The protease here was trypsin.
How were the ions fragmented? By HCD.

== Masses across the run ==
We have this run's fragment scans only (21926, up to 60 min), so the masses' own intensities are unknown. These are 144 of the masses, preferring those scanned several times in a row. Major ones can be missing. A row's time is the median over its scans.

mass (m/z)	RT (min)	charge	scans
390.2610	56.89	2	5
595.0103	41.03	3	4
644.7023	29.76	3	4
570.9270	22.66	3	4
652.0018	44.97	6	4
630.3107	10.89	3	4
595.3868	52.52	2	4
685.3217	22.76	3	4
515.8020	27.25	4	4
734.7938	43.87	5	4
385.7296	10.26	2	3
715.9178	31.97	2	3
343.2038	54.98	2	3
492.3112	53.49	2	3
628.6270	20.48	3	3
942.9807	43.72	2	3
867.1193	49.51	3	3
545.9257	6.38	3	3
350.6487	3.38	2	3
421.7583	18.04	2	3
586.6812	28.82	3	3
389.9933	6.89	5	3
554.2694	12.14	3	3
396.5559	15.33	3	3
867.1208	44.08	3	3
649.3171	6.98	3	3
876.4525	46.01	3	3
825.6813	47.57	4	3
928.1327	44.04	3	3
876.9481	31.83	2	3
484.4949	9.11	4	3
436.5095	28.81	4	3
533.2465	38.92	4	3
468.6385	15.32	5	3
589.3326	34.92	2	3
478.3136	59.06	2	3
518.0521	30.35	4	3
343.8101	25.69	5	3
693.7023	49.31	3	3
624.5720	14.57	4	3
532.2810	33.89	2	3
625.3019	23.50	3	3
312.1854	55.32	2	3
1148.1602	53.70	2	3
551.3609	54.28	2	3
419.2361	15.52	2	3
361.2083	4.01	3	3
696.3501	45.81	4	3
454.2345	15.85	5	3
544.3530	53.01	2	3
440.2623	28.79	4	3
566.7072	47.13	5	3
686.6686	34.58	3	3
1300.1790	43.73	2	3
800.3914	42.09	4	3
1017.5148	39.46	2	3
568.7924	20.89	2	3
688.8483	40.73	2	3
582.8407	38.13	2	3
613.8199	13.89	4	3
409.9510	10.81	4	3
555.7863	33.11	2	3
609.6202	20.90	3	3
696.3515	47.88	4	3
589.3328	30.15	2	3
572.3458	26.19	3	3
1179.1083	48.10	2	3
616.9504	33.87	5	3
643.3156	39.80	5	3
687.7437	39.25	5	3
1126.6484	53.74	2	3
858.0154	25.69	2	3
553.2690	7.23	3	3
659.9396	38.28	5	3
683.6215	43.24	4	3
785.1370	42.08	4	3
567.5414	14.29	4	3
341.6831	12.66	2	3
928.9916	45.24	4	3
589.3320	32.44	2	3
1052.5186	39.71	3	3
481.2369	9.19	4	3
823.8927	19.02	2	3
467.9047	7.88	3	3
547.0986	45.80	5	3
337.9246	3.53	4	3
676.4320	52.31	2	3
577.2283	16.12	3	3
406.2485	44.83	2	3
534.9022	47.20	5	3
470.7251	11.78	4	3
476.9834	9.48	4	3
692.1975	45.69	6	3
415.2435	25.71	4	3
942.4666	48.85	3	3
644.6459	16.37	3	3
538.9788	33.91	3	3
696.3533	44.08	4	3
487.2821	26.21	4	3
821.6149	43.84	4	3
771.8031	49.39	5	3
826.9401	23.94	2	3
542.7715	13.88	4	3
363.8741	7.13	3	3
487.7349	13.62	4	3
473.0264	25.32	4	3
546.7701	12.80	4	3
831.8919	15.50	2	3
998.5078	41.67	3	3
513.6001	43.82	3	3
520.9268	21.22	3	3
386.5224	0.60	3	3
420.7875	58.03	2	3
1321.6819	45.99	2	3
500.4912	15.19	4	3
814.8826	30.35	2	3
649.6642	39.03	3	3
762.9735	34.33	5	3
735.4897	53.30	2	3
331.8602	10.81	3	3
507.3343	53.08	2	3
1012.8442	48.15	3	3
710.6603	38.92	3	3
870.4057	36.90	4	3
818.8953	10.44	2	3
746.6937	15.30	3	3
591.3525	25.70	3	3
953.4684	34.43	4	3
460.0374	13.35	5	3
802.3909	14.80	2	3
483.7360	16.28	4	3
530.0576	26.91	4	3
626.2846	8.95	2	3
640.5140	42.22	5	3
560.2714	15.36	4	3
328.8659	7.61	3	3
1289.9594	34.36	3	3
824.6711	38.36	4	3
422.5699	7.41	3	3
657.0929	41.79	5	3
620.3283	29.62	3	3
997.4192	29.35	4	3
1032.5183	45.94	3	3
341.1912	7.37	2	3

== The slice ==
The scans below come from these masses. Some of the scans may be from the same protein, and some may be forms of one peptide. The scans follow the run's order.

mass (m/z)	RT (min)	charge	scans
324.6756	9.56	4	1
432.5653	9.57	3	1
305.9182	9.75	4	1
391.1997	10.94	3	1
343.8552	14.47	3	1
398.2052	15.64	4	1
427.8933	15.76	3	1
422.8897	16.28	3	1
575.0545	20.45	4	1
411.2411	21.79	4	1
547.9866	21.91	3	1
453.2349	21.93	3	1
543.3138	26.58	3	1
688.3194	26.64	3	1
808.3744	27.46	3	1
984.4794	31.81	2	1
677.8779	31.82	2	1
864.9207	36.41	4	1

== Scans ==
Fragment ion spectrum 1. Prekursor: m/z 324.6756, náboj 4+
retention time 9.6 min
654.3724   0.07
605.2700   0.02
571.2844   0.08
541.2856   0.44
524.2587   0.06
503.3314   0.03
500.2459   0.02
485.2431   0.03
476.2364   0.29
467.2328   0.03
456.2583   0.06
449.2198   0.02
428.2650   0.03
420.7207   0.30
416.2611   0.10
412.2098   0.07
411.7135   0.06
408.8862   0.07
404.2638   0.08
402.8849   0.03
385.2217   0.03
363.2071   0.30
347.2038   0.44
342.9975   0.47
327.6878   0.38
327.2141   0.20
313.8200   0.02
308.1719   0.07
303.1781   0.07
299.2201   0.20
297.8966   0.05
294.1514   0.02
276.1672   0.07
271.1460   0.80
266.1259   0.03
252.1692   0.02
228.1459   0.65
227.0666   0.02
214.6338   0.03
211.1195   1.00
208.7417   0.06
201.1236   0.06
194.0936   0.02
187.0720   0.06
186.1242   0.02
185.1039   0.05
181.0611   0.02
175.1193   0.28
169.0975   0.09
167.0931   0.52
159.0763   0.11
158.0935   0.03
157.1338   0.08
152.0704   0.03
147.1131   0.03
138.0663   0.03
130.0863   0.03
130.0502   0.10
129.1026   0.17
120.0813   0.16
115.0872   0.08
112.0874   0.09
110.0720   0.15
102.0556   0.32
Match: ARVEDALH(cam)ATR
Posterior probability: 90%
Annotation:
b2-NH3: 211.1195
y4^2: 271.1460
b2: 228.1459
y4: 541.2856
y3: 347.2038
y5^2: 327.6878
imm. E: 102.0556
y6^2: 363.2071
y7^2: 420.7207
y8-H2O^2: 476.2364
y1: 175.1193
a3: 299.2201
b3: 327.2141
imm. H: 110.0720
internal-DA-CO: 159.0763
imm. R-NH3: 112.0874
b5: 571.2844
y5: 654.3724
internal-LH(cam): 308.1719
y7-NH3^2: 412.2098
y2: 276.1672
y10^3: 408.8862
internal-DA: 187.0720
b4: 456.2583
y7-H2O^2: 411.7135
y4-NH3: 524.2587
internal-H(cam)A: 266.1259
y8^2: 485.2431
y1-NH3: 158.0935
a4: 428.2650
internal-RVE: 385.2217
internal-RVED: 500.2459

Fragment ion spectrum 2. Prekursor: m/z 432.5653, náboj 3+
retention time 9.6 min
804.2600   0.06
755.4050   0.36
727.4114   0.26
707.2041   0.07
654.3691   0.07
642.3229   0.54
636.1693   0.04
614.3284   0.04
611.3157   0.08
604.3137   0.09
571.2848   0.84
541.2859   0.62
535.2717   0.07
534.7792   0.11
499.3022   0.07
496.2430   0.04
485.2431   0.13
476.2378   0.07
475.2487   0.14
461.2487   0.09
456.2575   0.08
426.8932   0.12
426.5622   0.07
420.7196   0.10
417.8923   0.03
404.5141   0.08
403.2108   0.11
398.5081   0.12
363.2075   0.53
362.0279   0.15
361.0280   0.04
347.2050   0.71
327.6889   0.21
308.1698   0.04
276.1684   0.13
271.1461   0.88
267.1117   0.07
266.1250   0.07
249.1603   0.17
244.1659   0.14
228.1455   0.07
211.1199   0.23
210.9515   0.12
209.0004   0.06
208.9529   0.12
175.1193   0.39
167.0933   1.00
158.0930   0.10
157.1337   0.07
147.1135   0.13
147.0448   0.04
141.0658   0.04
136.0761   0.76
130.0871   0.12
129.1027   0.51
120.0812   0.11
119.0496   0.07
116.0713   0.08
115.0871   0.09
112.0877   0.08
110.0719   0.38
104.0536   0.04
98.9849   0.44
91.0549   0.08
Same neutral mass as scan 1, in a different charge state and at about the same time. Shared peaks include scan 1's y3, y4, y4^2, y5, y5^2, y6^2, y7^2 and y8^2.
Match: ARVEDALH(cam)ATR
Posterior probability: 90%
Annotation:
y4^2: 271.1461
b5: 571.2848
y3: 347.2050
y4: 541.2859
b6: 642.3229
y6^2: 363.2075
y1: 175.1193
imm. H: 110.0719
b7: 755.4050
a7: 727.4114
b2-NH3: 211.1199
y5^2: 327.6889
b8^2: 475.2487
y2: 276.1684
y8^2: 485.2431
parent-NH3^3: 426.8932
y9^2: 534.7792
y7^2: 420.7196
y1-NH3: 158.0930
y10-NH3^2: 604.3137
b4: 456.2575
imm. R-NH3: 112.0877
y8-H2O^2: 476.2378
internal-H(cam)A: 266.1250
y5: 654.3691
parent-H2O^3: 426.5622
b2: 228.1455
a6: 614.3284

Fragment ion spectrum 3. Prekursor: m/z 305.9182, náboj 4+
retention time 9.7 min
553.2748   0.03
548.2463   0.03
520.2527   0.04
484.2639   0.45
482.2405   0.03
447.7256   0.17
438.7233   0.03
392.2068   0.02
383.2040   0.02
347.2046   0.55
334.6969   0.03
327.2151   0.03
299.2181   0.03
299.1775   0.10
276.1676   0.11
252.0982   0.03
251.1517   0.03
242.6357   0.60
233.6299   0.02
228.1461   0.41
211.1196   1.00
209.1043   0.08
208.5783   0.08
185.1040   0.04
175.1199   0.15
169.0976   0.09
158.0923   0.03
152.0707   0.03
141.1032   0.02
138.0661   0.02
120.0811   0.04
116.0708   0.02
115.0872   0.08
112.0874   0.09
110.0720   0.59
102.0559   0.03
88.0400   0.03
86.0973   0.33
Compared with scan 1, the neutral mass is about 75.03 Da lighter. The peaks in common include that scan's b2, b3, y1, y2 and y3. Shifted by that mass, divided by the ion's charge: that scan's y7^2 to 383.2040, y8^2 to 447.7256.
Match: ARVED(-h2o)ALHATR
Posterior probability: 75%
Other contenders: ARVE(-h2o)DALHATR, probability 15%
Positional isomers that this scan does not fully resolve.
Annotation for the first candidate:
b2-NH3: 211.1196
y4^2: 242.6357
imm. H: 110.0720
y3: 347.2046
y4: 484.2639
b2: 228.1461
imm. L/I: 86.0973
y8^2: 447.7256
y1: 175.1199
y2: 276.1676
y5^2: 299.1775
imm. R-NH3: 112.0874
internal-HA: 209.1043
y6^2: 334.6969
b3: 327.2151
a3: 299.2181
internal-LH: 251.1517
y1-NH3: 158.0923
internal-RVED(-h2o): 482.2405
y8-H2O^2: 438.7233
b5: 553.2748
imm. E: 102.0559
y7^2: 383.2040
y4-H2O^2: 233.6299

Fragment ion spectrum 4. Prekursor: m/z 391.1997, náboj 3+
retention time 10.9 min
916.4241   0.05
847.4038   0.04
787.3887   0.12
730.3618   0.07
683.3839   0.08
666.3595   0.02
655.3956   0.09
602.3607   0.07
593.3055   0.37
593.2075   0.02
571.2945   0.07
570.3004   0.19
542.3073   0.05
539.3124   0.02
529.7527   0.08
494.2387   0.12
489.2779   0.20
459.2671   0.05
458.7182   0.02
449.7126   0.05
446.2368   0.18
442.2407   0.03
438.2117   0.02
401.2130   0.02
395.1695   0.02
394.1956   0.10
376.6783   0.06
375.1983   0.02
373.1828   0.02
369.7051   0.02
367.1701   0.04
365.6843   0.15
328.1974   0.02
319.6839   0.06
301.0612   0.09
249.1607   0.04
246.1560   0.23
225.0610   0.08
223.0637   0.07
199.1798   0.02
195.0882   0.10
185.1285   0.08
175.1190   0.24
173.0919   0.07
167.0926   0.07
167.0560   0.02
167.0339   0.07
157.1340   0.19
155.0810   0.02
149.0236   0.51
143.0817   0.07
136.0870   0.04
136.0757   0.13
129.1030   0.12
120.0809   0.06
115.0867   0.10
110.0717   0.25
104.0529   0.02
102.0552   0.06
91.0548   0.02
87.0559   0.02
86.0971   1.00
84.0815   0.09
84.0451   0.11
Match: LAAEGHFAEAR
Posterior probability: 99%
Annotation:
imm. L/I: 86.0971
y5: 593.3055
imm. H: 110.0717
y1: 175.1190
y2: 246.1560
a2: 157.1340
y4: 446.2368
y6^2: 365.6843
y7: 787.3887
y9^2: 494.2387
imm. E-H2O: 84.0451
y7^2: 394.1956
internal-AA-CO: 115.0867
internal-GH: 195.0882
y10^2: 529.7527
b2: 185.1285
internal-AA: 143.0817
internal-GH-CO: 167.0926
y6: 730.3618
imm. E: 102.0552
imm. F: 120.0809
y8: 916.4241
y8-H2O^2: 449.7126
y8^2: 458.7182
internal-AEGH: 395.1695
y3: 375.1983

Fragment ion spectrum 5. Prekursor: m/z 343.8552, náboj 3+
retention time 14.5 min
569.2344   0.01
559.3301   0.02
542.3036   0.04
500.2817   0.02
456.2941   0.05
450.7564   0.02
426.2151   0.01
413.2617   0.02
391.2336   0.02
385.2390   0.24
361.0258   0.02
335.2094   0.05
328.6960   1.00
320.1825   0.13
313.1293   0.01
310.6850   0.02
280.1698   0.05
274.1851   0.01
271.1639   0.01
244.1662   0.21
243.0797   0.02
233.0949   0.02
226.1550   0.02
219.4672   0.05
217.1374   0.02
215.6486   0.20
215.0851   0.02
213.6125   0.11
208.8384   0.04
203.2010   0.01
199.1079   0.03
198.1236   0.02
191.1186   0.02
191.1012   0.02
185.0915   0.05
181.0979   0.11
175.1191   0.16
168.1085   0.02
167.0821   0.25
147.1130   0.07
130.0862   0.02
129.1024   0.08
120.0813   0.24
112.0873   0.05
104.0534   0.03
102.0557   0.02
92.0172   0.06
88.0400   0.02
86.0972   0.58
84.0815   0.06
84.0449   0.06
Match: EMLPEVRR
Posterior probability: 99%
Annotation:
y5^2: 328.6960
imm. L/I: 86.0972
y6^2: 385.2390
y3^2: 215.6486
y1: 175.1191
y5-NH3^2: 320.1825
imm. E-H2O: 84.0449
y4^2: 280.1698
y5^3: 219.4672
imm. R-NH3: 112.0873
y4-NH3: 542.3036
imm. M: 104.0534
a1: 102.0557
y7^2: 450.7564
a2: 233.0949
y4: 559.3301
y3-NH3: 413.2617
b2-H2O: 243.0797
y4-H2O^2: 271.1639

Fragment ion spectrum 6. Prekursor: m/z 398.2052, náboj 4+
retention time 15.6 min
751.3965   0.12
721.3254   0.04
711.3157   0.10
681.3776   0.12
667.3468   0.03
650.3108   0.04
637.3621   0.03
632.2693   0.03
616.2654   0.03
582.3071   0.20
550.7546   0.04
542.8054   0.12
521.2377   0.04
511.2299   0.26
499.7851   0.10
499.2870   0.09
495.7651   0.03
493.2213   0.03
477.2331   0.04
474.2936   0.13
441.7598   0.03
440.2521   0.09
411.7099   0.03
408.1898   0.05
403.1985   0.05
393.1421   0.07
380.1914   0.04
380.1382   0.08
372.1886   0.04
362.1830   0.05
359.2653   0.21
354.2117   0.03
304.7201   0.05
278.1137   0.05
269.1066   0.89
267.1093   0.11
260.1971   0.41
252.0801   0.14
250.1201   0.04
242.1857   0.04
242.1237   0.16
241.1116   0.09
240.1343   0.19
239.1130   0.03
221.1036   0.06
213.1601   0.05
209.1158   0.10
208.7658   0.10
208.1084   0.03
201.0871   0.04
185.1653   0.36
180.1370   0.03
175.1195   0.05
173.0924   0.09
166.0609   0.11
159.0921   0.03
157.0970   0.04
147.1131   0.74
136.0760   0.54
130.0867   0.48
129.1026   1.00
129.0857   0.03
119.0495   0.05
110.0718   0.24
Match: MHELAEKNYDVIK
Posterior probability: 99%
Annotation:
y1-H2O: 129.1026
b2: 269.1066
y1: 147.1131
imm. Y: 136.0760
y1-NH3: 130.0867
y2: 260.1971
internal-VI-CO: 185.1653
b4: 511.2299
imm. H: 110.0718
y3: 359.2653
y4: 474.2936
y6: 751.3965
internal-HE: 267.1093
b6: 711.3157
a2: 241.1116
internal-AE-CO: 173.0924
y7^2: 440.2521
b3-H2O: 380.1382
internal-NYD: 393.1421
internal-VI: 213.1601
internal-HEL-H2O: 362.1830
internal-NY: 278.1137
internal-NY-CO: 250.1201
internal-KNYD: 521.2377
internal-AE: 201.0871
internal-HEL: 380.1914
internal-EKN: 372.1886
y2-H2O: 242.1857
b8^2: 477.2331
y8-H2O^2: 495.7651
y3^2: 180.1370
y5: 637.3621
internal-HE-CO: 239.1130
b4-H2O: 493.2213

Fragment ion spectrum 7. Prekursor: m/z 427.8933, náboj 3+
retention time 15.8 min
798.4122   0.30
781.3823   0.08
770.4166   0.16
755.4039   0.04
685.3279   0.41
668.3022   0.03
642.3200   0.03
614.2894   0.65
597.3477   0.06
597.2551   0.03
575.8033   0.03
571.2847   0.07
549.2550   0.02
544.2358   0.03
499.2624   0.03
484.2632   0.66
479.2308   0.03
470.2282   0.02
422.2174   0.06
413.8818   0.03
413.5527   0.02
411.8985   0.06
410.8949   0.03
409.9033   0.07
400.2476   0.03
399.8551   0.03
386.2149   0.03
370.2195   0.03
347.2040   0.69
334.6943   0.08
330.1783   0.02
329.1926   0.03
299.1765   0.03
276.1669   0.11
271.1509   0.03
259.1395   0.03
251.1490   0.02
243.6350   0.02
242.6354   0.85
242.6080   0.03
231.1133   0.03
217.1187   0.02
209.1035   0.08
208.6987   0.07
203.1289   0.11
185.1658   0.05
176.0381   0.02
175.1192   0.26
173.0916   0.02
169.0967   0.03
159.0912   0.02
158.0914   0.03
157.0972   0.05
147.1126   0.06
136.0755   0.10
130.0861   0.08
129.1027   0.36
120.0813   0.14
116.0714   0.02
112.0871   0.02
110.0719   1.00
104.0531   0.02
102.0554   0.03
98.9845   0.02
Relative to scan 1, the neutral mass is about 14.02 Da lighter. Shared peaks include that scan's y1, y2 and y3.
Match: (carb)-ARVEDALHATR
Posterior probability: 75%
Annotation:
imm. H: 110.0719
y4^2: 242.6354
y3: 347.2040
y4: 484.2632
b5: 614.2894
b6: 685.3279
b7: 798.4122
y1: 175.1192
a7: 770.4166
y2: 276.1669
internal-HA: 209.1035
y6^2: 334.6943
b7-NH3: 781.3823
parent-NH3^3: 422.2174
y5: 597.3477
y3-H2O: 329.1926
b2: 271.1509
y1-NH3: 158.0914
b3: 370.2195
b4: 499.2624
imm. E: 102.0554
b6-NH3: 668.3022
y10-NH3^2: 575.8033
y5^2: 299.1765
y2-NH3: 259.1395
internal-LH: 251.1490
internal-AT: 173.0916
y3-NH3: 330.1783
imm. R-NH3: 112.0871

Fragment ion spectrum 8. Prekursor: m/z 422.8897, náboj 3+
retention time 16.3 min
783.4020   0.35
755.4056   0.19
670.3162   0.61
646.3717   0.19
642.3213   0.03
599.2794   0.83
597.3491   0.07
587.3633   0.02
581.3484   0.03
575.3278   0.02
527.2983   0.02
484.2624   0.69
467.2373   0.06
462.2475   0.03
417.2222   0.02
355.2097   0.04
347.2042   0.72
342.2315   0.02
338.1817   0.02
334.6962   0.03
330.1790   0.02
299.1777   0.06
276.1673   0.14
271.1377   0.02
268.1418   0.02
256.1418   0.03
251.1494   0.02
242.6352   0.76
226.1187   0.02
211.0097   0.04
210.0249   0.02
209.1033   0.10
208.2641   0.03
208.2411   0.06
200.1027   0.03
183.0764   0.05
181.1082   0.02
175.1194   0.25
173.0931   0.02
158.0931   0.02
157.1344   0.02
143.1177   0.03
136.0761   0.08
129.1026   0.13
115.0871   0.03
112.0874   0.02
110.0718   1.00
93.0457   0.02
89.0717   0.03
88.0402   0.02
Compared with scan 1, this peptide measures about 29.03 Da lighter. Recurring here: scan 1's y1, y2 and y3.
Match: (fo)-ARVEDALHATR
Posterior probability: 85%
Annotation:
imm. H: 110.0718
b5: 599.2794
y4^2: 242.6352
y3: 347.2042
y4: 484.2624
b6: 670.3162
b7: 783.4020
y1: 175.1194
a7: 755.4056
y2: 276.1673
internal-HA: 209.1033
y5: 597.3491
y5^2: 299.1777
y4-NH3: 467.2373
b3: 355.2097
y6^2: 334.6962
a6: 642.3213
b2: 256.1418
b3-NH3: 338.1817
imm. D: 88.0402
imm. R-NH3: 112.0874
y1-NH3: 158.0931
y3-NH3: 330.1790
internal-HA-CO: 181.1082
internal-LH: 251.1494
internal-AT: 173.0931

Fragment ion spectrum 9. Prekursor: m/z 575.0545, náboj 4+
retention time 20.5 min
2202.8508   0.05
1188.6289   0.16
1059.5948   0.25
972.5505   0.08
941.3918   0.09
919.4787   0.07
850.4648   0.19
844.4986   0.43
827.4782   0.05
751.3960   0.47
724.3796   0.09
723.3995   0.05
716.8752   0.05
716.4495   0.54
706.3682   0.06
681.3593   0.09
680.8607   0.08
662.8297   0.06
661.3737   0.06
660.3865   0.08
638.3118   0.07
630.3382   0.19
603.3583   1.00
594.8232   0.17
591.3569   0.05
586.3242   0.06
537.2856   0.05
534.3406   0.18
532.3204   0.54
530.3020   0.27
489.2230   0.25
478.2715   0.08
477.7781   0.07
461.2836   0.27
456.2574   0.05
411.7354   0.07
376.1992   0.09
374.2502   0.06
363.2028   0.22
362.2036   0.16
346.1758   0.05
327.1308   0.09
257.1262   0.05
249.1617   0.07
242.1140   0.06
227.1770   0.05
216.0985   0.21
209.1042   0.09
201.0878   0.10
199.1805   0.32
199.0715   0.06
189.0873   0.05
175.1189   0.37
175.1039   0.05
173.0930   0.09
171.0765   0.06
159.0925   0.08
Match: LIAHVGC(cam)VSTAESQQLAASAKR
Posterior probability: 99%
Annotation:
y6: 603.3583
y7: 716.4495
y5: 532.3204
b7: 751.3960
y8: 844.4986
y1: 175.1189
a2: 199.1805
y4: 461.2836
y10^2: 530.3020
y10: 1059.5948
internal-SQ: 216.0985
b8: 850.4648
y12^2: 630.3382
b5: 534.3406
y11^2: 594.8232
y11: 1188.6289
internal-AE: 201.0878
internal-AH: 209.1042
b7^2: 376.1992
y14^2: 724.3796
y13^2 iso1: 681.3593
internal-TA: 173.0930
y9-NH3^2: 478.2715
y9: 972.5505
y13^2: 680.8607
b9-H2O: 919.4787
y9-H2O^2: 477.7781
internal-ST-H2O: 171.0765
y6-NH3: 586.3242
y3: 374.2502
y8-NH3: 827.4782
a7: 723.3995
b6: 591.3569
internal-QQ: 257.1262
b2: 227.1770
internal-ST: 189.0873

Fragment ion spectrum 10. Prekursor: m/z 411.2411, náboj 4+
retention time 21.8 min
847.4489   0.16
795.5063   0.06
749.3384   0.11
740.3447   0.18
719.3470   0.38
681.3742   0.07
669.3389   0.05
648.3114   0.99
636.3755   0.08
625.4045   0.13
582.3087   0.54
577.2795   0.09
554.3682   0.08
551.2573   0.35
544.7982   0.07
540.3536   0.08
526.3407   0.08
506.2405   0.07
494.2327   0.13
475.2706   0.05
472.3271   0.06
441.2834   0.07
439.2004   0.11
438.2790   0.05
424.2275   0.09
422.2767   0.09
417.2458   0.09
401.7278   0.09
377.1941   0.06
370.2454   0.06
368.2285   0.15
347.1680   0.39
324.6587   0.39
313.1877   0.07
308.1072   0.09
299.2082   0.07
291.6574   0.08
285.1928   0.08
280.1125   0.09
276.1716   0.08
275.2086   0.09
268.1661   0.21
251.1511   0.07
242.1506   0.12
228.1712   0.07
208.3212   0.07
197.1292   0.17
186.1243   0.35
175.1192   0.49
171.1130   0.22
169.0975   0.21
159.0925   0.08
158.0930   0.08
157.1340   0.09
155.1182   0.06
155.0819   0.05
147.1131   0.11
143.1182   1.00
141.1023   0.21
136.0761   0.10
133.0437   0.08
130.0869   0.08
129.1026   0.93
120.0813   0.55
Match: GIVK(cam)VAAVKAPGFGDR
Posterior probability: 60%
Other contenders: (cam)-GIVKVAAVKAPGFGDR, probability 10%
Positional isomers that this scan does not fully resolve.
Annotation for the first candidate:
a2: 143.1182
y6: 648.3114
imm. F: 120.0813
y1: 175.1192
y6^2: 324.6587
y3: 347.1680
y7: 719.3470
y5: 551.2573
b2: 171.1130
internal-AP: 169.0975
internal-AP-CO: 141.1023
y8: 847.4489
b6: 625.4045
y4: 494.2327
internal-VAA: 242.1506
y8^2: 424.2275
b5: 554.3682
y1-NH3: 158.0930
internal-VK(cam): 285.1928
internal-VK: 228.1712
y11^2: 544.7982
internal-AVK: 299.2082
internal-AAVK: 370.2454
b8: 795.5063
internal-PG: 155.0819

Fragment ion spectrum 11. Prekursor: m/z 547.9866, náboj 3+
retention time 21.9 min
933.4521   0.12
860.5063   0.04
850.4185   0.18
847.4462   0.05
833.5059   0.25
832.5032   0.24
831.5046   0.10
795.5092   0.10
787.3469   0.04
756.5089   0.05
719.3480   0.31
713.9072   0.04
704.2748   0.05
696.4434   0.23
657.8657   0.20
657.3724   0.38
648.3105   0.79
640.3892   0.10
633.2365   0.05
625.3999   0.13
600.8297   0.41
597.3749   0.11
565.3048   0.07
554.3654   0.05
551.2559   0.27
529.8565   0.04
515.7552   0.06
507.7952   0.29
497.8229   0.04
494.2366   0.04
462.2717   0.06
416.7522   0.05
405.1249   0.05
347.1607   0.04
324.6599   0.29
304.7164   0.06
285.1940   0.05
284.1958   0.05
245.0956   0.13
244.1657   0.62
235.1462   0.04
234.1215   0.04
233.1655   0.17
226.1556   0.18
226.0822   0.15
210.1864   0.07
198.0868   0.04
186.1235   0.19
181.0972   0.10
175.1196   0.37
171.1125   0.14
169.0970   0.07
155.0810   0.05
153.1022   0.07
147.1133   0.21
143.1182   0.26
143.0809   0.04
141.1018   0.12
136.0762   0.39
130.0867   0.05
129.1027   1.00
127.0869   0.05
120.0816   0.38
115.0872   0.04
Match: GIVK(cam)VAAVKAPGFGDR
Posterior probability: 70%
Annotation:
y6: 648.3105
imm. F: 120.0816
y1: 175.1196
y7: 719.3480
y6^2: 324.6599
y5: 551.2559
a2: 143.1182
b7: 696.4434
b2: 171.1125
b6: 625.3999
b8: 795.5092
b2-H2O: 153.1022
b5: 554.3654
y8: 847.4462
y4: 494.2366
b10^2: 497.8229
y3: 347.1607

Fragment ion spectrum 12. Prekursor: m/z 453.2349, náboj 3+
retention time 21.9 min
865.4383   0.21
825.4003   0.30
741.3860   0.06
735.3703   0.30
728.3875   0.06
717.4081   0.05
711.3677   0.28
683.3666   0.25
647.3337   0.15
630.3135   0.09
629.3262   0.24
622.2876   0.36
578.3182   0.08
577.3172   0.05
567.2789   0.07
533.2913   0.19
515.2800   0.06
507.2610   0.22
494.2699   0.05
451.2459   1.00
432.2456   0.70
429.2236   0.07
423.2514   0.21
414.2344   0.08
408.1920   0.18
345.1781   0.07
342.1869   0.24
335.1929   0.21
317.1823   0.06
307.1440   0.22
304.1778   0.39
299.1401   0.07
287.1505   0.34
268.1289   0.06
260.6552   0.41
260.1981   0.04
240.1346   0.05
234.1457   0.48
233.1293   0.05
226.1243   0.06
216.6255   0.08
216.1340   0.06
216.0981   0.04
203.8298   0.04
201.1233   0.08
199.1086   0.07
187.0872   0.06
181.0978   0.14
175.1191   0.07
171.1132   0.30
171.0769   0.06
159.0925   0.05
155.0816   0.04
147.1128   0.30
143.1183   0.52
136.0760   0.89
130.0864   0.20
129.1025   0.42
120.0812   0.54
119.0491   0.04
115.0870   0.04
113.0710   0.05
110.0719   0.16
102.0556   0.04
Match: FRFPYNTPTSK
Posterior probability: 99%
Annotation:
b3: 451.2459
imm. Y: 136.0760
y4: 432.2456
imm. F: 120.0812
y2: 234.1457
y1-H2O: 129.1025
b2: 304.1778
b2-NH3: 287.1505
y1: 147.1128
internal-TP-CO: 171.1132
b6: 825.4003
b5: 711.3677
a5: 683.3666
y6-H2O: 629.3262
y3: 335.1929
a3: 423.2514
y1-NH3: 130.0864
y5: 533.2913
internal-FPY: 408.1920
y6: 647.3337
internal-TP-H2O: 181.0978
y6-NH3: 630.3135
y4-H2O: 414.2344
y4^2: 216.6255
internal-TP: 199.1086
y3-H2O: 317.1823
y5-H2O: 515.2800
y2-H2O: 216.1340
b3^2: 226.1243
y3-H2O^2: 159.0925
internal-NT: 216.0981

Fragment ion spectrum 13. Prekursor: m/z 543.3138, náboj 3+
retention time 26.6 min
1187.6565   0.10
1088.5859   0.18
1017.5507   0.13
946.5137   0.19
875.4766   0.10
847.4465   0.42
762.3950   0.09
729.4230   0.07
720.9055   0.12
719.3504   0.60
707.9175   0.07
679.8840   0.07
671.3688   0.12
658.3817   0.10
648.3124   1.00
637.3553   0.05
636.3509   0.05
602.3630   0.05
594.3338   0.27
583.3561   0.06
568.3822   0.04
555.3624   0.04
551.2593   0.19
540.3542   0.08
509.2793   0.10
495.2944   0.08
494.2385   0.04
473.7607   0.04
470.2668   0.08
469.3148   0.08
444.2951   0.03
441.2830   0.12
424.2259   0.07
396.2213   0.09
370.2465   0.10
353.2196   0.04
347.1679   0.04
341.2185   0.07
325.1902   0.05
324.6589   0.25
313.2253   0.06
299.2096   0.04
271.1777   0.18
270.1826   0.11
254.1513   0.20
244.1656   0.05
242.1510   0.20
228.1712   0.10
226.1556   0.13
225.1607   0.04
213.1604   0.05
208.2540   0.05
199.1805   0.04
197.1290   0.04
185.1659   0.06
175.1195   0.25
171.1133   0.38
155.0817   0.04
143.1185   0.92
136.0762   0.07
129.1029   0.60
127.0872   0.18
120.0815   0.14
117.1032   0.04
Match: GIVK(carb)VAAVKAPGFGDR
Posterior probability: 90%
Annotation:
y6: 648.3124
a2: 143.1185
y7: 719.3504
y8: 847.4465
b2: 171.1133
y12^2: 594.3338
y6^2: 324.6589
y1: 175.1195
internal-VAA: 242.1510
y5: 551.2593
y9: 946.5137
internal-PG-CO: 127.0872
y11: 1088.5859
internal-VK(carb): 271.1777
imm. F: 120.0815
y10: 1017.5507
y13-NH3^2: 671.3688
b4: 441.2830
y14-NH3^2: 720.9055
b3: 270.1826
internal-VK(carb)V: 370.2465
internal-VK: 228.1712
y10^2: 509.2793
y12: 1187.6565
b5: 540.3542
y14^2: 729.4230
internal-VAAV: 341.2185
y8^2: 424.2259
y13^2: 679.8840
internal-IV-CO: 185.1659
internal-IV: 213.1604
y3: 347.1679
y9^2: 473.7607
internal-AVK: 299.2096
y4: 494.2385
internal-PG: 155.0817

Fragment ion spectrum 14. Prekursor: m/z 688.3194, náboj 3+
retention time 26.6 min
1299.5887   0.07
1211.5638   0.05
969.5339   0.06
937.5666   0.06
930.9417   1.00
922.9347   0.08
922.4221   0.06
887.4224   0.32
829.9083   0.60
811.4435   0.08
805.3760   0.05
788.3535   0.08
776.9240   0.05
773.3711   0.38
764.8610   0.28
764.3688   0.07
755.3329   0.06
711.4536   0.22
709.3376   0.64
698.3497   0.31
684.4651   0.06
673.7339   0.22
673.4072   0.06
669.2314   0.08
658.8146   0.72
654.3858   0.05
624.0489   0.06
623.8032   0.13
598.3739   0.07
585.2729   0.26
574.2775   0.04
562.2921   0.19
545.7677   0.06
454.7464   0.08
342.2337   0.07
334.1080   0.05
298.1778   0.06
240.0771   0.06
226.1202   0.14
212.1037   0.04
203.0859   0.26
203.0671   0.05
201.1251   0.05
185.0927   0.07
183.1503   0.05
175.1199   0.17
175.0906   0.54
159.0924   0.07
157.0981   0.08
Match: AMSDLQTPEWVGADC(cam)ARR
Posterior probability: 99%
Annotation:
y16^2: 930.9417
y11^2: 658.8146
y12^2: 709.3376
y14^2: 829.9083
a2: 175.0906
y13^2: 773.3711
y15^2: 887.4224
y13-NH3^2: 764.8610
b2: 203.0859
y4: 562.2921
y1: 175.1199
internal-VG: 157.0981
y7-NH3: 788.3535
y13-H2O^2: 764.3688
imm. W: 159.0924
y11-NH3: 1299.5887
y16-NH3^2: 922.4221
y9^2: 545.7677
internal-SD: 203.0671
y7: 805.3760
internal-MSD: 334.1080

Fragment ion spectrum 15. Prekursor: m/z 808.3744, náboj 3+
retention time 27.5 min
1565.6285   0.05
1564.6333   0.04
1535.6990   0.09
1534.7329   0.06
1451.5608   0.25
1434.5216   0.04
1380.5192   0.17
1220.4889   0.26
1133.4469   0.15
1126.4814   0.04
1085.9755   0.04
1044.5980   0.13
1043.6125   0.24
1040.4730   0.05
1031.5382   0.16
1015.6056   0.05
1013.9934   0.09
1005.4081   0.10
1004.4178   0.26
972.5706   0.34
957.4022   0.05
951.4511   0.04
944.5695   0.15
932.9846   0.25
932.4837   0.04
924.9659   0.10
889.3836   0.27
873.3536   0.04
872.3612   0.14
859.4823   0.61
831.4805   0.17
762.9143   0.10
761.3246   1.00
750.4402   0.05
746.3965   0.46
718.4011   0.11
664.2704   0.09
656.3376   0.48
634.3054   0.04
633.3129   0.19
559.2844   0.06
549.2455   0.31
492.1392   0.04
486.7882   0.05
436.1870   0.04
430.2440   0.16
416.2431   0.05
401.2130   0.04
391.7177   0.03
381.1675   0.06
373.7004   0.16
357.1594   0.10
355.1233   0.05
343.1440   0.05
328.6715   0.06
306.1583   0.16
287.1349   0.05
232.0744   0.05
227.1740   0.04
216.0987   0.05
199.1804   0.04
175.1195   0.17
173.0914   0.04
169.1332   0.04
Match: QRGYQLLIAC(cam)SEDQPDNEMR
Posterior probability: 98%
Annotation:
y6: 761.3246
b7: 859.4823
b6: 746.3965
b8: 972.5706
y4: 549.2455
y7: 889.3836
y8: 1004.4178
y10: 1220.4889
y12: 1451.5608
b9: 1043.6125
b5: 633.3129
y1: 175.1195
y11: 1380.5192
a7: 831.4805
b6^2: 373.7004
b7^2: 430.2440
y2: 306.1583
a8: 944.5695
y9: 1133.4469
y7-NH3: 872.3612
a6: 718.4011
y5: 664.2704
b13: 1534.7329
y6^2: 381.1675
internal-AC(cam): 232.0744
b8^2: 486.7882
y13 iso1: 1565.6285
a9: 1015.6056
internal-C(cam)SED: 492.1392
y13: 1564.6333
internal-LL-CO: 199.1804
y12-NH3: 1434.5216
internal-LL: 227.1740
y7-H2O^2: 436.1870

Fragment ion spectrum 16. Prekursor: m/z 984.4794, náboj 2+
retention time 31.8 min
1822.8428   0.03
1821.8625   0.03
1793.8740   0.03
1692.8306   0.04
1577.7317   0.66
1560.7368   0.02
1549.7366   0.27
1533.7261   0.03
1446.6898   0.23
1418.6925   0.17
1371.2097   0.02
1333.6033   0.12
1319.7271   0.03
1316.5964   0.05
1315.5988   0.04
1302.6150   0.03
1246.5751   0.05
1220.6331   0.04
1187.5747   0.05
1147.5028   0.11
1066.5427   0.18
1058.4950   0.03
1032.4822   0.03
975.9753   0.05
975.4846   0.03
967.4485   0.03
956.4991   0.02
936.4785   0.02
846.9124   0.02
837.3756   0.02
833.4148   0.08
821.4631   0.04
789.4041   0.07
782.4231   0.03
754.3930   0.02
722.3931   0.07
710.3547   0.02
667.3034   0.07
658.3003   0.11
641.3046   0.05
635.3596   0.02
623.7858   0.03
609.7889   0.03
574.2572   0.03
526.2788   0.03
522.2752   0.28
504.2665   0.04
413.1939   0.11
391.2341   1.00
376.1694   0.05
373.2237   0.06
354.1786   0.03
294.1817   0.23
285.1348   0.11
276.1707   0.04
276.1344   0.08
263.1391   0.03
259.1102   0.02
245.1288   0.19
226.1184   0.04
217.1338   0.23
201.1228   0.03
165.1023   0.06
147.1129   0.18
Match: FQDEEVQRDVSIMPFK
Posterior probability: 99%
Annotation:
y3: 391.2341
b13: 1577.7317
y4: 522.2752
a13: 1549.7366
b12: 1446.6898
internal-PF-CO: 217.1338
y2: 294.1817
internal-PF: 245.1288
y1: 147.1129
a12: 1418.6925
b11: 1333.6033
b11-H2O^2: 658.3003
b9: 1147.5028
b2: 276.1344
y13^2: 789.4041
b11^2: 667.3034
y6: 722.3931
y3-H2O: 373.2237
b10: 1246.5751
internal-MPF: 376.1694
b11-H2O iso1: 1316.5964
parent-NH3^2: 975.9753
b11-H2O: 1315.5988
y14: 1692.8306
y4-H2O: 504.2665
y7: 821.4631
y10: 1220.6331
y2-H2O: 276.1707
parent-H2O^2: 975.4846
internal-SI: 201.1228
b9^2: 574.2572
b15: 1821.8625
b8: 1032.4822
b10^2: 623.7858
y11: 1319.7271
b2-NH3: 259.1102
y5: 635.3596
y14^2: 846.9124
y8: 936.4785

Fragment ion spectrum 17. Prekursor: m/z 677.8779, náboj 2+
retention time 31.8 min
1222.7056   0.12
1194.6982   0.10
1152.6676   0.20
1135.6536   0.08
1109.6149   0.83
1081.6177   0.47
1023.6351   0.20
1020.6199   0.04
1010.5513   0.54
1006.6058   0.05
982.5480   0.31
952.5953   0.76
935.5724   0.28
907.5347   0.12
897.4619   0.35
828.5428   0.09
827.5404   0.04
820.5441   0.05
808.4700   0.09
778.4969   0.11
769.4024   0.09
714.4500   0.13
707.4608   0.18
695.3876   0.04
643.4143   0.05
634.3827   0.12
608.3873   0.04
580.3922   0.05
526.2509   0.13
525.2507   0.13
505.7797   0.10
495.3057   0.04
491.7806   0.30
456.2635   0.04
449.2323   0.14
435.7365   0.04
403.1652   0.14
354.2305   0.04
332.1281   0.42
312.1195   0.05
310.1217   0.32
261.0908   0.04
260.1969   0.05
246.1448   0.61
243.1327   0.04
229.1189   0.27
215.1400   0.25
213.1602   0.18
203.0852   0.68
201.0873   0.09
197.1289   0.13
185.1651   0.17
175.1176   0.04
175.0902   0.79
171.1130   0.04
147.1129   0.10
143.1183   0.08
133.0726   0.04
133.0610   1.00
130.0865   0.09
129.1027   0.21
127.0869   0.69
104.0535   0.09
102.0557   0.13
Match: AMEAPLRQIVLN
Posterior probability: 99%
Annotation:
y1: 133.0610
b10: 1109.6149
a2: 175.0902
y8: 952.5953
b2: 203.0852
y2: 246.1448
b9: 1010.5513
a10: 1081.6177
b3: 332.1281
b8: 897.4619
a9: 982.5480
y8-NH3: 935.5724
y2-NH3: 229.1189
y10: 1152.6676
y9: 1023.6351
internal-IV: 213.1602
internal-PLRQIV: 707.4608
internal-IV-CO: 185.1651
b4: 403.1652
b8^2: 449.2323
imm. E: 102.0557
b11: 1222.7056
b9^2: 505.7797
a11: 1194.6982
imm. M: 104.0535
b7: 769.4024
internal-EA: 201.0873
y10-NH3: 1135.6536
y9-NH3: 1006.6058
internal-ME: 261.0908
internal-PLRQI: 608.3873
internal-PLRQ: 495.3057

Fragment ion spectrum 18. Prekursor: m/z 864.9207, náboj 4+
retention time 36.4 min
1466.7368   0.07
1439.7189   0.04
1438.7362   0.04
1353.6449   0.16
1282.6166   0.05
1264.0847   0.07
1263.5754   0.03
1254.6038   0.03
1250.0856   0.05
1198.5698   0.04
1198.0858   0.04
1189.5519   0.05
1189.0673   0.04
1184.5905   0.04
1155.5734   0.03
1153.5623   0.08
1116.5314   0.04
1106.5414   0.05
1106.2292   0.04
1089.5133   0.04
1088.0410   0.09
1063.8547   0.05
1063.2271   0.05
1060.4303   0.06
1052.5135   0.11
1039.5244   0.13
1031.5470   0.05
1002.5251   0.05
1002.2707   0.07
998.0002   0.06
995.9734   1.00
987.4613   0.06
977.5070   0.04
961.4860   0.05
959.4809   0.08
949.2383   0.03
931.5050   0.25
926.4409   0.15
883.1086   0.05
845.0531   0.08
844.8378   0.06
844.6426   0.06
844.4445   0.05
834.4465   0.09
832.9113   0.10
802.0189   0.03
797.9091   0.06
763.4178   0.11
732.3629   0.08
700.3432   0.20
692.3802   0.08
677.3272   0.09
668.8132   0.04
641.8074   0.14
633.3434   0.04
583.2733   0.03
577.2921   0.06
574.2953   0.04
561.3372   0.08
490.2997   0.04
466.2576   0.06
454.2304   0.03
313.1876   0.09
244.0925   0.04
Match: LDRWEPELNEAIPNDERDTTMPAAMATTLR
Posterior probability: 90%
Annotation:
y18^2: 995.9734
y9: 931.5050
b5: 700.3432
b11: 1353.6449
b7: 926.4409
b10^2: 641.8074
b8: 1039.5244
y7: 763.4178
y19^2: 1052.5135
y15^2: 832.9113
y20^2: 1088.0410
y8: 834.4465
b11^2: 677.3272
y5: 561.3372
b9: 1153.5623
y6: 692.3802
b12: 1466.7368
b21^2 iso1: 1264.0847
y9^2: 466.2576
b9^2: 577.2921
y18-NH3^2: 987.4613
b20-NH3^2: 1189.5519
b10: 1282.6166
a12: 1438.7362
internal-NE: 244.0925
b11-NH3^2: 668.8132
b20-H2O^2: 1189.0673
y4: 490.2997
internal-PELNE: 583.2733
b21^2: 1263.5754
internal-PELN: 454.2304

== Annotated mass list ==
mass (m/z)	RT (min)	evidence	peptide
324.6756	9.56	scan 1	ARVEDALH(cam)ATR
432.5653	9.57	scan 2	ARVEDALH(cam)ATR
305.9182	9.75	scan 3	ARVED(-h2o)ALHATR (site uncertain)
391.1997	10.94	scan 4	LAAEGHFAEAR
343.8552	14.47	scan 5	EMLPEVRR
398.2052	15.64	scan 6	MHELAEKNYDVIK
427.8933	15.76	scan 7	(carb)-ARVEDALHATR (uncertain)
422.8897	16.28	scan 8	(fo)-ARVEDALHATR
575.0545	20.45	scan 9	LIAHVGC(cam)VSTAESQQLAASAKR
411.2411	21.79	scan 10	GIVK(cam)VAAVKAPGFGDR (uncertain)
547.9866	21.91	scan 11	GIVK(cam)VAAVKAPGFGDR (uncertain)
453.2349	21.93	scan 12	FRFPYNTPTSK
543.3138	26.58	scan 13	GIVK(carb)VAAVKAPGFGDR
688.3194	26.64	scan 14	AMSDLQTPEWVGADC(cam)ARR
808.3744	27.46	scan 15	QRGYQLLIAC(cam)SEDQPDNEMR
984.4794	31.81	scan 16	FQDEEVQRDVSIMPFK
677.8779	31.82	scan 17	AMEAPLRQIVLN
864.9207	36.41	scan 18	LDRWEPELNEAIPNDERDTTMPAAMATTLR